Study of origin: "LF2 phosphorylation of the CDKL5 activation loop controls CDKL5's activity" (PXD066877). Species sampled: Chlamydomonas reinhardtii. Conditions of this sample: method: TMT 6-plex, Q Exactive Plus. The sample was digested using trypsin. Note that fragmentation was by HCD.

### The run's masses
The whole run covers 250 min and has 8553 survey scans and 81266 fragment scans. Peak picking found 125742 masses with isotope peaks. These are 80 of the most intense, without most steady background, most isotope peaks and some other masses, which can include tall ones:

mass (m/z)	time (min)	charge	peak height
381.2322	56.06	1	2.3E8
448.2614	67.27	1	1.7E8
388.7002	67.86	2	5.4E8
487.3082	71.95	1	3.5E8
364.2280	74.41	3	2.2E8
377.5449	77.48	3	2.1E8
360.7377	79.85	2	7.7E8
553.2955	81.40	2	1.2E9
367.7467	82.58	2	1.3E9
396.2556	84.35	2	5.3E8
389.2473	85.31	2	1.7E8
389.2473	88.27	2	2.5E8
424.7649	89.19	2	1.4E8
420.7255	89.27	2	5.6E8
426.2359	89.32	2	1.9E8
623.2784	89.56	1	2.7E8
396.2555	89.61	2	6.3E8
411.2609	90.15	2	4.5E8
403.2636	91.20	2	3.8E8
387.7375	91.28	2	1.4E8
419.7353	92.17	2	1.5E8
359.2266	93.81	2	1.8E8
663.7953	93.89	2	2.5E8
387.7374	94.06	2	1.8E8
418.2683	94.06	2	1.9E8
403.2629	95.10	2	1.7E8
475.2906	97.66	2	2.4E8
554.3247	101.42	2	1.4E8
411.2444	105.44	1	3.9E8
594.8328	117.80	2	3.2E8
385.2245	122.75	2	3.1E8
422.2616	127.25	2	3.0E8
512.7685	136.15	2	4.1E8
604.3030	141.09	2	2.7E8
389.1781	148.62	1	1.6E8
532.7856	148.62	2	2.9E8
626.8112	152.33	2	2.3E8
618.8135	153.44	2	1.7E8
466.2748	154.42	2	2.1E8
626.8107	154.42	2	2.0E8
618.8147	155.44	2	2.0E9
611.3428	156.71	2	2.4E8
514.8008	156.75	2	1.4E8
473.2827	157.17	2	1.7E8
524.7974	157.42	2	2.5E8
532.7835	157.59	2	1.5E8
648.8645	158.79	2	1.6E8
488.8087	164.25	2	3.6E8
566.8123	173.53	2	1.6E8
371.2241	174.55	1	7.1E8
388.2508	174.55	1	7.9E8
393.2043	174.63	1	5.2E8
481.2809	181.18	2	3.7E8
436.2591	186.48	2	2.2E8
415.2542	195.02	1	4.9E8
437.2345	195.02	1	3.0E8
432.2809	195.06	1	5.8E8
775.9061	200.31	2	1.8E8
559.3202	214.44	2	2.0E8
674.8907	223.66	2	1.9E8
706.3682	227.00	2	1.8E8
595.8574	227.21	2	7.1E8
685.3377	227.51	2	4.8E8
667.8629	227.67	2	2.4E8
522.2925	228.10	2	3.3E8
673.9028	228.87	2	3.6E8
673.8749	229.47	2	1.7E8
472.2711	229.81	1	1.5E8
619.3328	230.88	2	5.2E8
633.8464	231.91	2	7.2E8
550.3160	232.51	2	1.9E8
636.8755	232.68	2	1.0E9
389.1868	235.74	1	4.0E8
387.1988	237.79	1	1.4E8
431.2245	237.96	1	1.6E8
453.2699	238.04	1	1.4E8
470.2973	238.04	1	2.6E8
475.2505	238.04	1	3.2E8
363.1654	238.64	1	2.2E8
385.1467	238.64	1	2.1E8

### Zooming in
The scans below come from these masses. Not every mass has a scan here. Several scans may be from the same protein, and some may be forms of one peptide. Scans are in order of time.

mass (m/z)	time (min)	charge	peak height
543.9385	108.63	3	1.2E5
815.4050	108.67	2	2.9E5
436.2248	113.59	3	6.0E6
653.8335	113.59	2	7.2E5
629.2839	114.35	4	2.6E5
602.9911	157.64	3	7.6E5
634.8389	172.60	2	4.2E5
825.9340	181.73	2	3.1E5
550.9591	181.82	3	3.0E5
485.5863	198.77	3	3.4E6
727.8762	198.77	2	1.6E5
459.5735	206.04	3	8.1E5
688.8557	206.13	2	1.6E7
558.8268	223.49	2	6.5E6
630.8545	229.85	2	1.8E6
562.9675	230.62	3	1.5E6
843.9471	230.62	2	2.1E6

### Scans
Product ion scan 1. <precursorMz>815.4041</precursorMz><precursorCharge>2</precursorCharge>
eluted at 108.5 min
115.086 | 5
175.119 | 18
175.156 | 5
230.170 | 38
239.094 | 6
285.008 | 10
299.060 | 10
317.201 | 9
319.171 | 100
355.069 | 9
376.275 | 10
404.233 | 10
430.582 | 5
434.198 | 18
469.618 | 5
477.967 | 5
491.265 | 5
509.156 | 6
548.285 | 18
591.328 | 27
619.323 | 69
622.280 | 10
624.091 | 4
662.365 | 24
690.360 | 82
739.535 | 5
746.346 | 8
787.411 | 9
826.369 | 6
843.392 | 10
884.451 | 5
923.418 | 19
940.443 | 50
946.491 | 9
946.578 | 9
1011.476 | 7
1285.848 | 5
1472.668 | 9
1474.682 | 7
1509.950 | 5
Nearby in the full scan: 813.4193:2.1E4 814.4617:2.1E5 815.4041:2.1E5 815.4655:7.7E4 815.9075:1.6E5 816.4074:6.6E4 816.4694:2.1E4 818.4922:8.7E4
Call: [TMT6plex]-SSSGAAPPPGSAN[Deamidated]GSR (confidence 99%)
Fragment annotation: [(175.119, "y1"), (319.171, "y3"), (434.198, "y4"), (746.346, "y8"), (843.392, "y9"), (940.443, "y10"), (1011.476, "y11"), (317.201, "b1"), (404.233, "b2"), (491.265, "b3"), (548.285, "b4"), (619.323, "b5"), (690.360, "b6"), (787.411, "b7"), (826.369, "y9-NH3"), (923.418, "y10-NH3"), (591.328, "a5"), (662.365, "a6"), (230.170, "tag ion")]

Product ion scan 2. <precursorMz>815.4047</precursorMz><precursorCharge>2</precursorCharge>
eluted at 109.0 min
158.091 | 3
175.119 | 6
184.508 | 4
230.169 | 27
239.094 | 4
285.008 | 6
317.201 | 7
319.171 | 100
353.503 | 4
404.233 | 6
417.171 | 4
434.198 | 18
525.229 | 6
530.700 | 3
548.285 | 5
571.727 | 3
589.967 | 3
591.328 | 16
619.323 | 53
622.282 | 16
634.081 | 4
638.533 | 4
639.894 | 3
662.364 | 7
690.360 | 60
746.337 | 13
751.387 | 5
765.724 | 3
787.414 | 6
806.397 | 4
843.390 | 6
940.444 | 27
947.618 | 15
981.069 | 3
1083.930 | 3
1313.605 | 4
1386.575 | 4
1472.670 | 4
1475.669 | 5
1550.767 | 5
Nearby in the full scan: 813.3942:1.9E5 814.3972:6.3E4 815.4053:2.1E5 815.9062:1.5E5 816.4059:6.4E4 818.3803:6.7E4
Same precursor as scan 1. The peaks in common include scan 1's b6, b7, y1, y3, y4, y8, y9 and y10.
Call: [TMT6plex]-SSSGAAPPPGSAN[Deamidated]GSR (confidence 99%)
Fragment annotation: [(175.119, "y1"), (319.171, "y3"), (434.198, "y4"), (746.337, "y8"), (843.390, "y9"), (940.444, "y10"), (1313.605, "y15"), (317.201, "b1"), (404.233, "b2"), (548.285, "b4"), (619.323, "b5"), (690.360, "b6"), (787.414, "b7"), (158.091, "y1-NH3"), (417.171, "y4-NH3"), (591.328, "a5"), (662.364, "a6"), (806.397, "p-H2O++"), (525.229, "int(PPGSAN[Deamidated])"), (230.169, "tag ion")]

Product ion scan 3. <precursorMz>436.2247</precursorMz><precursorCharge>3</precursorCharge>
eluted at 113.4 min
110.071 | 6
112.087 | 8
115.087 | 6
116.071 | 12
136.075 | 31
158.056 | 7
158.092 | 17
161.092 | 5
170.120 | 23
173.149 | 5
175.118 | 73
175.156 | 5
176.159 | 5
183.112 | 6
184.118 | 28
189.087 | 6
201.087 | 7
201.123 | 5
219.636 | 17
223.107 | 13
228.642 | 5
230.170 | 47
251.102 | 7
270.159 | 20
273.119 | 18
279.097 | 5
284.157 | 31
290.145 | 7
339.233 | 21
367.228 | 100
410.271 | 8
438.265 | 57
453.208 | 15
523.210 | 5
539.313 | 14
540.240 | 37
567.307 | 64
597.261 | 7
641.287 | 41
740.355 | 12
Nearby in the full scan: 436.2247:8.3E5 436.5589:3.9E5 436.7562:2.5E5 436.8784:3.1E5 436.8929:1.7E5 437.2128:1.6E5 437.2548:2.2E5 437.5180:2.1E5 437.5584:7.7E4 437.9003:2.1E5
Call: [TMT6plex]-HAEVTSYDR (confidence 99%)
Fragment annotation: [(175.118, "y1"), (290.145, "y2"), (453.208, "y3"), (540.240, "y4"), (641.287, "y5"), (740.355, "y6"), (367.228, "b1"), (184.118, "b1++"), (438.265, "b2"), (219.636, "b2++"), (567.307, "b3"), (284.157, "b3++"), (158.092, "y1-NH3"), (273.119, "y2-NH3"), (523.210, "y4-NH3"), (339.233, "a1"), (410.271, "a2"), (539.313, "a3"), (161.092, "int(TS-CO)"), (183.112, "int(VT-H2O)"), (189.087, "int(TS)"), (201.087, "int(AE)"), (201.123, "int(VT)"), (223.107, "int(SY-CO)"), (251.102, "int(SY)"), (279.097, "int(YD)"), (110.071, "imm. H"), (112.087, "imm. R-NH3"), (136.075, "imm. Y"), (230.170, "tag ion")]

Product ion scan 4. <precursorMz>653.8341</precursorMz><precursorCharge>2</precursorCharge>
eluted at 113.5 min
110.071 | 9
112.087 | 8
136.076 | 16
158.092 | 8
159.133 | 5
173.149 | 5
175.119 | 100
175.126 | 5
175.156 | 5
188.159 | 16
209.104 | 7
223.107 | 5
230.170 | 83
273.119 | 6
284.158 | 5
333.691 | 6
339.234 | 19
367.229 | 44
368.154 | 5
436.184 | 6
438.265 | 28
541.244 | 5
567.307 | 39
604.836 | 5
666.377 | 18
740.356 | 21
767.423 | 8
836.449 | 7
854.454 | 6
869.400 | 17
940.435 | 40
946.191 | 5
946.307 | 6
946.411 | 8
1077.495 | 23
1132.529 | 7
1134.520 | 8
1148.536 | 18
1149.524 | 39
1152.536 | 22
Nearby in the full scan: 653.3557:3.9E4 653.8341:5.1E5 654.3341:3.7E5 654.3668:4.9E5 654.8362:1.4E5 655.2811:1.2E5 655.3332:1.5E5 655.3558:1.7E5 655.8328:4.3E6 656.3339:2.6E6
The same neutral mass as scan 3, in a different charge state and at about the same time. Shared peaks include that scan's b1, b2, b3, y1 and y6.
Call: [TMT6plex]-HAEVTSYDR (confidence 99%)
Fragment annotation: [(175.119, "y1"), (740.356, "y6"), (869.400, "y7"), (940.435, "y8"), (367.229, "b1"), (438.265, "b2"), (567.307, "b3"), (666.377, "b4"), (333.691, "b4++"), (767.423, "b5"), (854.454, "b6"), (158.092, "y1-NH3"), (273.119, "y2-NH3"), (436.184, "y3-NH3"), (836.449, "b6-H2O"), (339.234, "a1"), (110.071, "imm. H"), (112.087, "imm. R-NH3"), (136.076, "imm. Y"), (230.170, "tag ion")]

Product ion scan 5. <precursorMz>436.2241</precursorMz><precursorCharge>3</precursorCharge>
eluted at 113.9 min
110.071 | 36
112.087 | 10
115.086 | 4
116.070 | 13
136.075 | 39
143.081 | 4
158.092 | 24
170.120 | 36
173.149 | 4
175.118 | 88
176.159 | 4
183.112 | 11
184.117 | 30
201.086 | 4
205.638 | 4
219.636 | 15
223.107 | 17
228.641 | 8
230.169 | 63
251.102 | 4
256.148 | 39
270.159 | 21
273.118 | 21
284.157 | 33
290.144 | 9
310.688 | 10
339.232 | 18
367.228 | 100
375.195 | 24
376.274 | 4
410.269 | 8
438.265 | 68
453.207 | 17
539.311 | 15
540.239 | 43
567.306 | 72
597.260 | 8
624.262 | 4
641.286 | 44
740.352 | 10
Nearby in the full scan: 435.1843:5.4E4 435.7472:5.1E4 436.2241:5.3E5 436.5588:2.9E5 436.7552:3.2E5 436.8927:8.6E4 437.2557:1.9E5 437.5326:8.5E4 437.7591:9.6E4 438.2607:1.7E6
Same precursor as scan 3. Shared peaks include scan 3's b3, b3++, y1, y2, y3, y4, y5 and y6.
Call: [TMT6plex]-HAEVTSYDR (confidence 99%)
Fragment annotation: [(175.118, "y1"), (290.144, "y2"), (453.207, "y3"), (540.239, "y4"), (641.286, "y5"), (740.352, "y6"), (367.228, "b1"), (184.117, "b1++"), (438.265, "b2"), (219.636, "b2++"), (567.306, "b3"), (284.157, "b3++"), (158.092, "y1-NH3"), (273.118, "y2-NH3"), (624.262, "y5-NH3"), (339.232, "a1"), (410.269, "a2"), (539.311, "a3"), (201.086, "int(AE)"), (223.107, "int(SY-CO)"), (251.102, "int(SY)"), (110.071, "imm. H"), (112.087, "imm. R-NH3"), (136.075, "imm. Y"), (230.169, "tag ion")]

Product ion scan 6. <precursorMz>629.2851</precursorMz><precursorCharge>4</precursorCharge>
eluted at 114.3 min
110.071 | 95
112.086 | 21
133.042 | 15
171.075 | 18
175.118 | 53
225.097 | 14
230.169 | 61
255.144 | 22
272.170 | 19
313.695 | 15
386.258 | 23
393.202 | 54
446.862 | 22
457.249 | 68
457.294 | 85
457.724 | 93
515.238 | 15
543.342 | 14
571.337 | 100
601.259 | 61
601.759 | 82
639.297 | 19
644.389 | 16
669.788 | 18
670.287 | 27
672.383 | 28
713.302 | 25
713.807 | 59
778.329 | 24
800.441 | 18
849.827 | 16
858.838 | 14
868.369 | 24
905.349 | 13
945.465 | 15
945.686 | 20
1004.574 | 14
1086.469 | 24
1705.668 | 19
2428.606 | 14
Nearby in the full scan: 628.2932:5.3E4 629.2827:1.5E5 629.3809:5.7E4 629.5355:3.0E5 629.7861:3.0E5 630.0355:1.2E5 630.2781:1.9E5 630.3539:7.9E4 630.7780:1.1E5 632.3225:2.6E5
Call: [TMT6plex]-VGANTQC[Carbamidomethyl]ESHGDDEGRDNAPR (confidence 99%)
Fragment annotation: [(175.118, "y1"), (272.170, "y2"), (457.249, "y4"), (393.202, "y7++"), (457.724, "y8++"), (515.238, "y9++"), (601.259, "y11++"), (669.788, "y12++"), (446.862, "y12+++"), (713.302, "y13++"), (386.258, "b2"), (457.294, "b3"), (571.337, "b4"), (672.383, "b5"), (800.441, "b6"), (255.144, "y2-NH3"), (543.342, "a4"), (644.389, "a5"), (225.097, "int(SH)"), (110.071, "imm. H"), (112.086, "imm. R-NH3"), (133.042, "imm. C(cam)"), (230.169, "tag ion"), (601.759, "y11++ iso1"), (670.287, "y12++ iso1")]

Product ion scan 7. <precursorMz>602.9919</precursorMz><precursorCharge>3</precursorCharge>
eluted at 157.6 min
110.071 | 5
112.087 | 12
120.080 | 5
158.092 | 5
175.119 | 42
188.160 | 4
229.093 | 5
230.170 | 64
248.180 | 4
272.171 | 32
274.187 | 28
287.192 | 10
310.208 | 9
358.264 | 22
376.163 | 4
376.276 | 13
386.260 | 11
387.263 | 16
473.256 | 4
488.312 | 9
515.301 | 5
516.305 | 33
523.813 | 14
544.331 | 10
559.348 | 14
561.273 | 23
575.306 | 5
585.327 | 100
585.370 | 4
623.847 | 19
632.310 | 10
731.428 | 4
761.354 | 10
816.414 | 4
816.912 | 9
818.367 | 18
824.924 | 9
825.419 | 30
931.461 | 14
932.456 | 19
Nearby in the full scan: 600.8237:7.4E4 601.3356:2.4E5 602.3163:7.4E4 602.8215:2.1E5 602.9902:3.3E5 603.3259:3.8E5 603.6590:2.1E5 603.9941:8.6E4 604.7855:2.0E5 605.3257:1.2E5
Call: [TMT6plex]-SEDAEGLQESK[TMT6plex]R (confidence 99%)
Fragment annotation: [(175.119, "y1"), (310.208, "y3++"), (523.813, "y7++"), (623.847, "y9++"), (561.273, "b3"), (632.310, "b4"), (761.354, "b5"), (818.367, "b6"), (931.461, "b7"), (816.912, "b11++"), (158.092, "y1-NH3"), (731.428, "y4-NH3"), (515.301, "y7-NH3++"), (112.087, "imm. R-NH3"), (230.170, "tag ion")]

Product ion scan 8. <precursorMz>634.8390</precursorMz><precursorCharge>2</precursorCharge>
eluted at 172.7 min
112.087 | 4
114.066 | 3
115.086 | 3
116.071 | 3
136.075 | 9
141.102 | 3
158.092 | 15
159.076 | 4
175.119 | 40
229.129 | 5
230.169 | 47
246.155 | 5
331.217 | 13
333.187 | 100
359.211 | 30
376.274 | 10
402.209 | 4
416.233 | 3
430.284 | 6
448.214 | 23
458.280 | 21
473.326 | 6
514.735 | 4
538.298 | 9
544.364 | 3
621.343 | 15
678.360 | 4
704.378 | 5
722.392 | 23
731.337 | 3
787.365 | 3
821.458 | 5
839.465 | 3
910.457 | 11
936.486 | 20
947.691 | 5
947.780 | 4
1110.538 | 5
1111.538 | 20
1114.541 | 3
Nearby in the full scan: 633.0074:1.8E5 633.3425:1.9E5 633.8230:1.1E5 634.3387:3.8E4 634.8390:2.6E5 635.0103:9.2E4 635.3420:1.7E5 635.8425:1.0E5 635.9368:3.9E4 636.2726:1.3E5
Call: [TMT6plex]-EVYTVDSAR (confidence 99%)
Fragment annotation: [(175.119, "y1"), (246.155, "y2"), (333.187, "y3"), (448.214, "y4"), (910.457, "y8"), (359.211, "b1"), (458.280, "b2"), (621.343, "b3"), (722.392, "b4"), (821.458, "b5"), (936.486, "b6"), (158.092, "y1-NH3"), (229.129, "y2-NH3"), (704.378, "b4-H2O"), (331.217, "a1"), (430.284, "a2"), (159.076, "int(SA)"), (112.087, "imm. R-NH3"), (136.075, "imm. Y"), (230.169, "tag ion")]

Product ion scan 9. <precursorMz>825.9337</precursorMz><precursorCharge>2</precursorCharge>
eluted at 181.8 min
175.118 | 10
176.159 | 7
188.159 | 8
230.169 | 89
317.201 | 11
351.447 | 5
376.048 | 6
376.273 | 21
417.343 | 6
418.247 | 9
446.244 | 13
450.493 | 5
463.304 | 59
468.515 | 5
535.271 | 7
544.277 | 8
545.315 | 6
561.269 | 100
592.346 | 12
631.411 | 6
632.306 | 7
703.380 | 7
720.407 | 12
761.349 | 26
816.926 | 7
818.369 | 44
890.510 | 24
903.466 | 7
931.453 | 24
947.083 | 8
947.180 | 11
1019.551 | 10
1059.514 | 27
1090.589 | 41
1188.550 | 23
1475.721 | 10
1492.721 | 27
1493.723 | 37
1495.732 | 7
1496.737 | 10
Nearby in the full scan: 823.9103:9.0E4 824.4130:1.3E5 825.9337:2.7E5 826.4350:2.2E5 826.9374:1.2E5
Against scan 7, this peptide measures about 156.10 Da lighter. The peaks in common include scan 7's b3, b4, b5, b6 and b7.
Call: [TMT6plex]-SEDAEGLQESK[TMT6plex] (confidence 99%)
Fragment annotation: [(376.273, "y1"), (463.304, "y2"), (592.346, "y3"), (720.407, "y4"), (890.510, "y6"), (1019.551, "y7"), (1090.589, "y8"), (317.201, "b1"), (446.244, "b2"), (561.269, "b3"), (632.306, "b4"), (761.349, "b5"), (818.369, "b6"), (931.453, "b7"), (1059.514, "b8"), (1188.550, "b9"), (703.380, "y4-NH3"), (418.247, "a2"), (816.926, "p-H2O++"), (230.169, "tag ion")]

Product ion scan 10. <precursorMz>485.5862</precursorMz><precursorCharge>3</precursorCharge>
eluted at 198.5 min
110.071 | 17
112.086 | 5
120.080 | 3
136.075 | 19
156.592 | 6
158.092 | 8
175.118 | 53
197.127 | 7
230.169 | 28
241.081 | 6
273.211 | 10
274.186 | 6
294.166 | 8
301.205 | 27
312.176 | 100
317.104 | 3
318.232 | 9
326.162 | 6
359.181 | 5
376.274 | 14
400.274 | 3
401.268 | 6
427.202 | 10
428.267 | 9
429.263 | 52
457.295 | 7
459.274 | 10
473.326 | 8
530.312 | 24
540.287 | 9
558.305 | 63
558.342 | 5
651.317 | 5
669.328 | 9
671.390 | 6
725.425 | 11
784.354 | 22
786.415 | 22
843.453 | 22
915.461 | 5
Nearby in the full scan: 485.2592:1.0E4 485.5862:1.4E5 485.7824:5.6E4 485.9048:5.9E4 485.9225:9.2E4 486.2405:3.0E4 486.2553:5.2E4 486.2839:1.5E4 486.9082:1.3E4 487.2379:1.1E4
Call: [TMT6plex]-AQELDELDHR (confidence 99%)
Fragment annotation: [(175.118, "y1"), (312.176, "y2"), (156.592, "y2++"), (427.202, "y3"), (540.287, "y4"), (669.328, "y5"), (784.354, "y6"), (301.205, "b1"), (429.263, "b2"), (558.305, "b3"), (671.390, "b4"), (786.415, "b5"), (915.461, "b6"), (158.092, "y1-NH3"), (294.166, "y2-H2O"), (651.317, "y5-H2O"), (326.162, "y5-H2O++"), (273.211, "a1"), (401.268, "a2"), (530.312, "a3"), (110.071, "imm. H"), (112.086, "imm. R-NH3"), (230.169, "tag ion")]

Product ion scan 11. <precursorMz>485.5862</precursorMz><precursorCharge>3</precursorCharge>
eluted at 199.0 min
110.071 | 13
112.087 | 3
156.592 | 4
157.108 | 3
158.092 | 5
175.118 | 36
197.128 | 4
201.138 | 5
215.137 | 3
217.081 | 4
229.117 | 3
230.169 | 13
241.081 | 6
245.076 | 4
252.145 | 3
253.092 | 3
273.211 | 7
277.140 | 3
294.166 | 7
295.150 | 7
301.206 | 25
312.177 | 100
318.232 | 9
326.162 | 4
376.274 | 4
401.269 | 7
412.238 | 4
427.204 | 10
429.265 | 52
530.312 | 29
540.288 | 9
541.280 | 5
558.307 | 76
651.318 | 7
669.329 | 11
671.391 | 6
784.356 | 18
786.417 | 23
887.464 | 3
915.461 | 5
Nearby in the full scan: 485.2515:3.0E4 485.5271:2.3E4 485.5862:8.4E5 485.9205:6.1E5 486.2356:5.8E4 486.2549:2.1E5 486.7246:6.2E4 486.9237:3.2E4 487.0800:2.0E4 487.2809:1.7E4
Same precursor as scan 10. Recurring here: scan 10's b6, y1, y2, y2++, y3, y4, y5 and y6.
Call: [TMT6plex]-AQELDELDHR (confidence 99%)
Fragment annotation: [(175.118, "y1"), (312.177, "y2"), (156.592, "y2++"), (427.204, "y3"), (540.288, "y4"), (669.329, "y5"), (784.356, "y6"), (301.206, "b1"), (429.265, "b2"), (558.307, "b3"), (671.391, "b4"), (786.417, "b5"), (915.461, "b6"), (157.108, "y1-H2O"), (158.092, "y1-NH3"), (294.166, "y2-H2O"), (295.150, "y2-NH3"), (651.318, "y5-H2O"), (326.162, "y5-H2O++"), (412.238, "b2-NH3"), (541.280, "b3-NH3"), (273.211, "a1"), (401.269, "a2"), (530.312, "a3"), (887.464, "a6"), (217.081, "int(DE-CO)"), (229.117, "int(LD)"), (245.076, "int(DE)"), (253.092, "int(DH)"), (110.071, "imm. H"), (112.087, "imm. R-NH3"), (230.169, "tag ion")]

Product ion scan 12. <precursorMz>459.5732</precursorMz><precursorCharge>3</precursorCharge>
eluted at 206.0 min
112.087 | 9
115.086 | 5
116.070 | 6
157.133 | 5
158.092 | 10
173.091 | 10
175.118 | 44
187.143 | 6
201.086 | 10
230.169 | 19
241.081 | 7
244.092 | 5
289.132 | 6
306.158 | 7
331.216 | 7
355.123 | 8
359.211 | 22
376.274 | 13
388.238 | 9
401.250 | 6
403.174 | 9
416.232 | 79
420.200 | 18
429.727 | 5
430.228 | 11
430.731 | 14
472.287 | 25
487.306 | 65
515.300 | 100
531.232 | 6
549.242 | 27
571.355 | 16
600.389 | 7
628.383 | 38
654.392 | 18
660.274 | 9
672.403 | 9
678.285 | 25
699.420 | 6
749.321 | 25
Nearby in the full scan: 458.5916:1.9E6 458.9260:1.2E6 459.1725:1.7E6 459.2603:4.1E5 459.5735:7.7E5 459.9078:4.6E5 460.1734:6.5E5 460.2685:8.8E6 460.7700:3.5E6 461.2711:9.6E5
Call: [TMT6plex]-EGVLAEENMR (confidence 99%)
Fragment annotation: [(175.118, "y1"), (306.158, "y2"), (420.200, "y3"), (549.242, "y4"), (678.285, "y5"), (749.321, "y6"), (359.211, "b1"), (416.232, "b2"), (515.300, "b3"), (628.383, "b4"), (699.420, "b5"), (158.092, "y1-NH3"), (289.132, "y2-NH3"), (403.174, "y3-NH3"), (531.232, "y4-H2O"), (660.274, "y5-H2O"), (331.216, "a1"), (388.238, "a2"), (487.306, "a3"), (600.389, "a4"), (173.091, "int(AE-CO)"), (201.086, "int(AE)"), (244.092, "int(EN)"), (112.087, "imm. R-NH3"), (230.169, "tag ion")]

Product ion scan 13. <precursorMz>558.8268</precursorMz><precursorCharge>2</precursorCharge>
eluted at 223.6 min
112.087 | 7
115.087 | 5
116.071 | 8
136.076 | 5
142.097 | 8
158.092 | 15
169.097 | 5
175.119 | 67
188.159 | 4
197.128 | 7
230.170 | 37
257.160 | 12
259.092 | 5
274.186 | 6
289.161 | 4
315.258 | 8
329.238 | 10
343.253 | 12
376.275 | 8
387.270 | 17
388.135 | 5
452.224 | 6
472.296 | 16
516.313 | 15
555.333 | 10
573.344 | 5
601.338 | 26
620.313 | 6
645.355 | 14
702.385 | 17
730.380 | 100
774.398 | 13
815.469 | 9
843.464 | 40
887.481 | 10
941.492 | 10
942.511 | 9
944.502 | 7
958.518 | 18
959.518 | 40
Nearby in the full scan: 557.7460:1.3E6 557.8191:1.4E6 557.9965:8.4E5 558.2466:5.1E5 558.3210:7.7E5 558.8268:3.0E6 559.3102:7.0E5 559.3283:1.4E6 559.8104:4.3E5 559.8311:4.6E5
Call: [TMT6plex]-LEEEIVR (confidence 99%)
Fragment annotation: [(175.119, "y1"), (274.186, "y2"), (387.270, "y3"), (516.313, "y4"), (645.355, "y5"), (774.398, "y6"), (343.253, "b1"), (472.296, "b2"), (601.338, "b3"), (730.380, "b4"), (843.464, "b5"), (158.092, "y1-NH3"), (257.160, "y2-NH3"), (315.258, "a1"), (573.344, "a3"), (702.385, "a4"), (815.469, "a5"), (259.092, "int(EE)"), (388.135, "int(EEE)"), (112.087, "imm. R-NH3"), (230.170, "tag ion")]

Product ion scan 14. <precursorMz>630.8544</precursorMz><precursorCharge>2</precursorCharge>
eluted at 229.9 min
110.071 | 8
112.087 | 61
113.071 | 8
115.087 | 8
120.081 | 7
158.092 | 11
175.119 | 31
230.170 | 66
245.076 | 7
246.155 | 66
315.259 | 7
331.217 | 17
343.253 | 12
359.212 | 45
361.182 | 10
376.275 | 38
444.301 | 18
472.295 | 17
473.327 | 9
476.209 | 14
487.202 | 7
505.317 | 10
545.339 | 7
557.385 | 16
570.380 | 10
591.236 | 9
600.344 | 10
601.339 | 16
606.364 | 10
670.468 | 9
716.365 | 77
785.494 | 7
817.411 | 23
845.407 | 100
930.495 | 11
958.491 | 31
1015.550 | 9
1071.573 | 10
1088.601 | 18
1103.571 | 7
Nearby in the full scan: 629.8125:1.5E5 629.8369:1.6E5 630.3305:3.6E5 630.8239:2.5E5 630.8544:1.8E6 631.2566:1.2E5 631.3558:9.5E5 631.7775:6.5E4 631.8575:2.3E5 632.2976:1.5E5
Call: [TMT6plex]-LTLIN[Deamidated]DDAR (confidence 99%)
Fragment annotation: [(175.119, "y1"), (246.155, "y2"), (361.182, "y3"), (476.209, "y4"), (591.236, "y5"), (817.411, "y7"), (343.253, "b1"), (444.301, "b2"), (557.385, "b3"), (670.468, "b4"), (785.494, "b5"), (1015.550, "b7"), (158.092, "y1-NH3"), (315.259, "a1"), (112.087, "imm. R-NH3"), (230.170, "tag ion")]

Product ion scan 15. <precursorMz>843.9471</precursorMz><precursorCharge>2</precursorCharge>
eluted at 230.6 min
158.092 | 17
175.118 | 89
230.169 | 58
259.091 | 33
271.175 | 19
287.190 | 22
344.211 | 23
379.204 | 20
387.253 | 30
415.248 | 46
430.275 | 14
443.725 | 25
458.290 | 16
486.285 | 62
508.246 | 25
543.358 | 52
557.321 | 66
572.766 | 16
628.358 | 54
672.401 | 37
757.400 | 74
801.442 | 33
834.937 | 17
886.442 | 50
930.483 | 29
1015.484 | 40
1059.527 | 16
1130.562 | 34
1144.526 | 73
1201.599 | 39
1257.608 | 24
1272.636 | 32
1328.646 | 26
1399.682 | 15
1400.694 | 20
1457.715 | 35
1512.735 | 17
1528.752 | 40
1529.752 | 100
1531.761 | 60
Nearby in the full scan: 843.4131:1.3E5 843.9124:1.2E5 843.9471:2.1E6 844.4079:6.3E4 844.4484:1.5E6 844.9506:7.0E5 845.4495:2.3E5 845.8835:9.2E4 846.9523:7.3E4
Call: [TMT6plex]-GGAAAAEEEELAALR (confidence 99%)
Fragment annotation: [(175.118, "y1"), (430.275, "y4"), (543.358, "y5"), (672.401, "y6"), (801.442, "y7"), (930.483, "y8"), (1059.527, "y9"), (1130.562, "y10"), (1201.599, "y11"), (1272.636, "y12"), (1400.694, "y14"), (287.190, "b1"), (344.211, "b2"), (415.248, "b3"), (486.285, "b4"), (557.321, "b5"), (628.358, "b6"), (757.400, "b7"), (886.442, "b8"), (1015.484, "b9"), (1144.526, "b10"), (1257.608, "b11"), (1328.646, "b12"), (1399.682, "b13"), (158.092, "y1-NH3"), (271.175, "y2-NH3"), (387.253, "a3"), (458.290, "a4"), (834.937, "p-H2O++"), (259.091, "int(EE)"), (230.169, "tag ion")]

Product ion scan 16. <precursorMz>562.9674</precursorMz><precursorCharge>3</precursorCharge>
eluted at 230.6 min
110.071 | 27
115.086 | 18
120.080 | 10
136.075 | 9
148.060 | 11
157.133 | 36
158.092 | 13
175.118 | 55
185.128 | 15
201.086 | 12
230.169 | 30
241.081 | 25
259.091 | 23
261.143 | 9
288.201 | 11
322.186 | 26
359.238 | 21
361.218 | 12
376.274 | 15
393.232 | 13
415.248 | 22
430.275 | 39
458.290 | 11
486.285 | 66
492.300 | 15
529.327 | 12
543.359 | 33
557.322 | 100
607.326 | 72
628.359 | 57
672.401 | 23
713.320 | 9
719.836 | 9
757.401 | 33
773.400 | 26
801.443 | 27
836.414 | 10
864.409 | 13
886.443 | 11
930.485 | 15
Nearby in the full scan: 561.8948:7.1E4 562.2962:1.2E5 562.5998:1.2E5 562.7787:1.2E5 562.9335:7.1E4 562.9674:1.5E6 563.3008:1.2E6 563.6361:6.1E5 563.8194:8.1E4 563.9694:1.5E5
The same neutral mass as scan 15, in a different charge state and at about the same time. Recurring here: scan 15's b7, b8, y1, y4, y5, y6, y7 and y8.
Call: [TMT6plex]-GGAAAAEEEELAALR (confidence 99%)
Fragment annotation: [(175.118, "y1"), (288.201, "y2"), (359.238, "y3"), (430.275, "y4"), (543.359, "y5"), (672.401, "y6"), (801.443, "y7"), (930.485, "y8"), (415.248, "b3"), (486.285, "b4"), (557.322, "b5"), (628.359, "b6"), (757.401, "b7"), (886.443, "b8"), (158.092, "y1-NH3"), (458.290, "a4"), (529.327, "a5"), (157.133, "int(LA-CO)"), (185.128, "int(LA)"), (201.086, "int(AE)"), (241.081, "int(EE-H2O)"), (259.091, "int(EE)"), (230.169, "tag ion")]

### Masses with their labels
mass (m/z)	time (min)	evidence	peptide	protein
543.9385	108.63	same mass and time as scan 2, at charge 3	[TMT6plex]-SSSGAAPPPGSAN[Deamidated]GSR	Uncharacterized protein (A0A2K3E639)
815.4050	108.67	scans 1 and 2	[TMT6plex]-SSSGAAPPPGSAN[Deamidated]GSR	Uncharacterized protein (A0A2K3E639)
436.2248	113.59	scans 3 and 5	[TMT6plex]-HAEVTSYDR	Uncharacterized protein (A0A2K3DZF1)
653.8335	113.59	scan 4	[TMT6plex]-HAEVTSYDR	Uncharacterized protein (A0A2K3DZF1)
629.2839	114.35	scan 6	[TMT6plex]-VGANTQC[Carbamidomethyl]ESHGDDEGRDNAPR	Uncharacterized protein (A0A2K3E639)
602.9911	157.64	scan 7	[TMT6plex]-SEDAEGLQESK[TMT6plex]R	palmitoyl-protein hydrolase (A0A2K3DWL6)
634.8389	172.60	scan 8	[TMT6plex]-EVYTVDSAR	SPS1m
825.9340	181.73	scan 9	[TMT6plex]-SEDAEGLQESK[TMT6plex]	palmitoyl-protein hydrolase (A0A2K3DWL6)
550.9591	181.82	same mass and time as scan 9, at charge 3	[TMT6plex]-SEDAEGLQESK[TMT6plex]	palmitoyl-protein hydrolase (A0A2K3DWL6)
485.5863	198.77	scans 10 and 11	[TMT6plex]-AQELDELDHR	Uncharacterized protein (A0A2K3DZF1)
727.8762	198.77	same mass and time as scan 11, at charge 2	[TMT6plex]-AQELDELDHR	Uncharacterized protein (A0A2K3DZF1)
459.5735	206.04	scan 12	[TMT6plex]-EGVLAEENMR	Elongation factor Tu, chloroplastic (A8JHX9)
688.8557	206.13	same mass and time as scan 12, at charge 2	[TMT6plex]-EGVLAEENMR	Elongation factor Tu, chloroplastic (A8JHX9)
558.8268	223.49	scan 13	[TMT6plex]-LEEEIVR	Uncharacterized protein (A0A2K3DZF1)
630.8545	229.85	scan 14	[TMT6plex]-LTLIN[Deamidated]DDAR	SPS1m
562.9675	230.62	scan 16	[TMT6plex]-GGAAAAEEEELAALR	Uncharacterized protein (A0A2K3DZF1)
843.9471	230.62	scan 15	[TMT6plex]-GGAAAAEEEELAALR	Uncharacterized protein (A0A2K3DZF1)

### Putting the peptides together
- Scans 1, 2 and 6: 2 peptides of Uncharacterized protein (CHLRE_01g020650v5, A0A2K3E639). These scans cover residues 25-45 and 293-308 of its 1253 residues.
- Scans 3, 4, 5, 10, 11, 13, 15 and 16: 4 peptides of Uncharacterized protein (CHLRE_03g201200v5, A0A2K3DZF1). These scans cover residues 311-320, 367-381, 412-418 and 512-520 of its 596 residues.
- Scans 7 and 9: 2 peptides of palmitoyl-protein hydrolase (CHLRE_03g164350v5, A0A2K3DWL6). These scans cover residues 84-95 of its 224 residues.
- Scans 8 and 14: 2 peptides of thermospermine synthase (SPS1m, D5LAY0). These scans cover residues 136-144 and 297-305 of its 314 residues.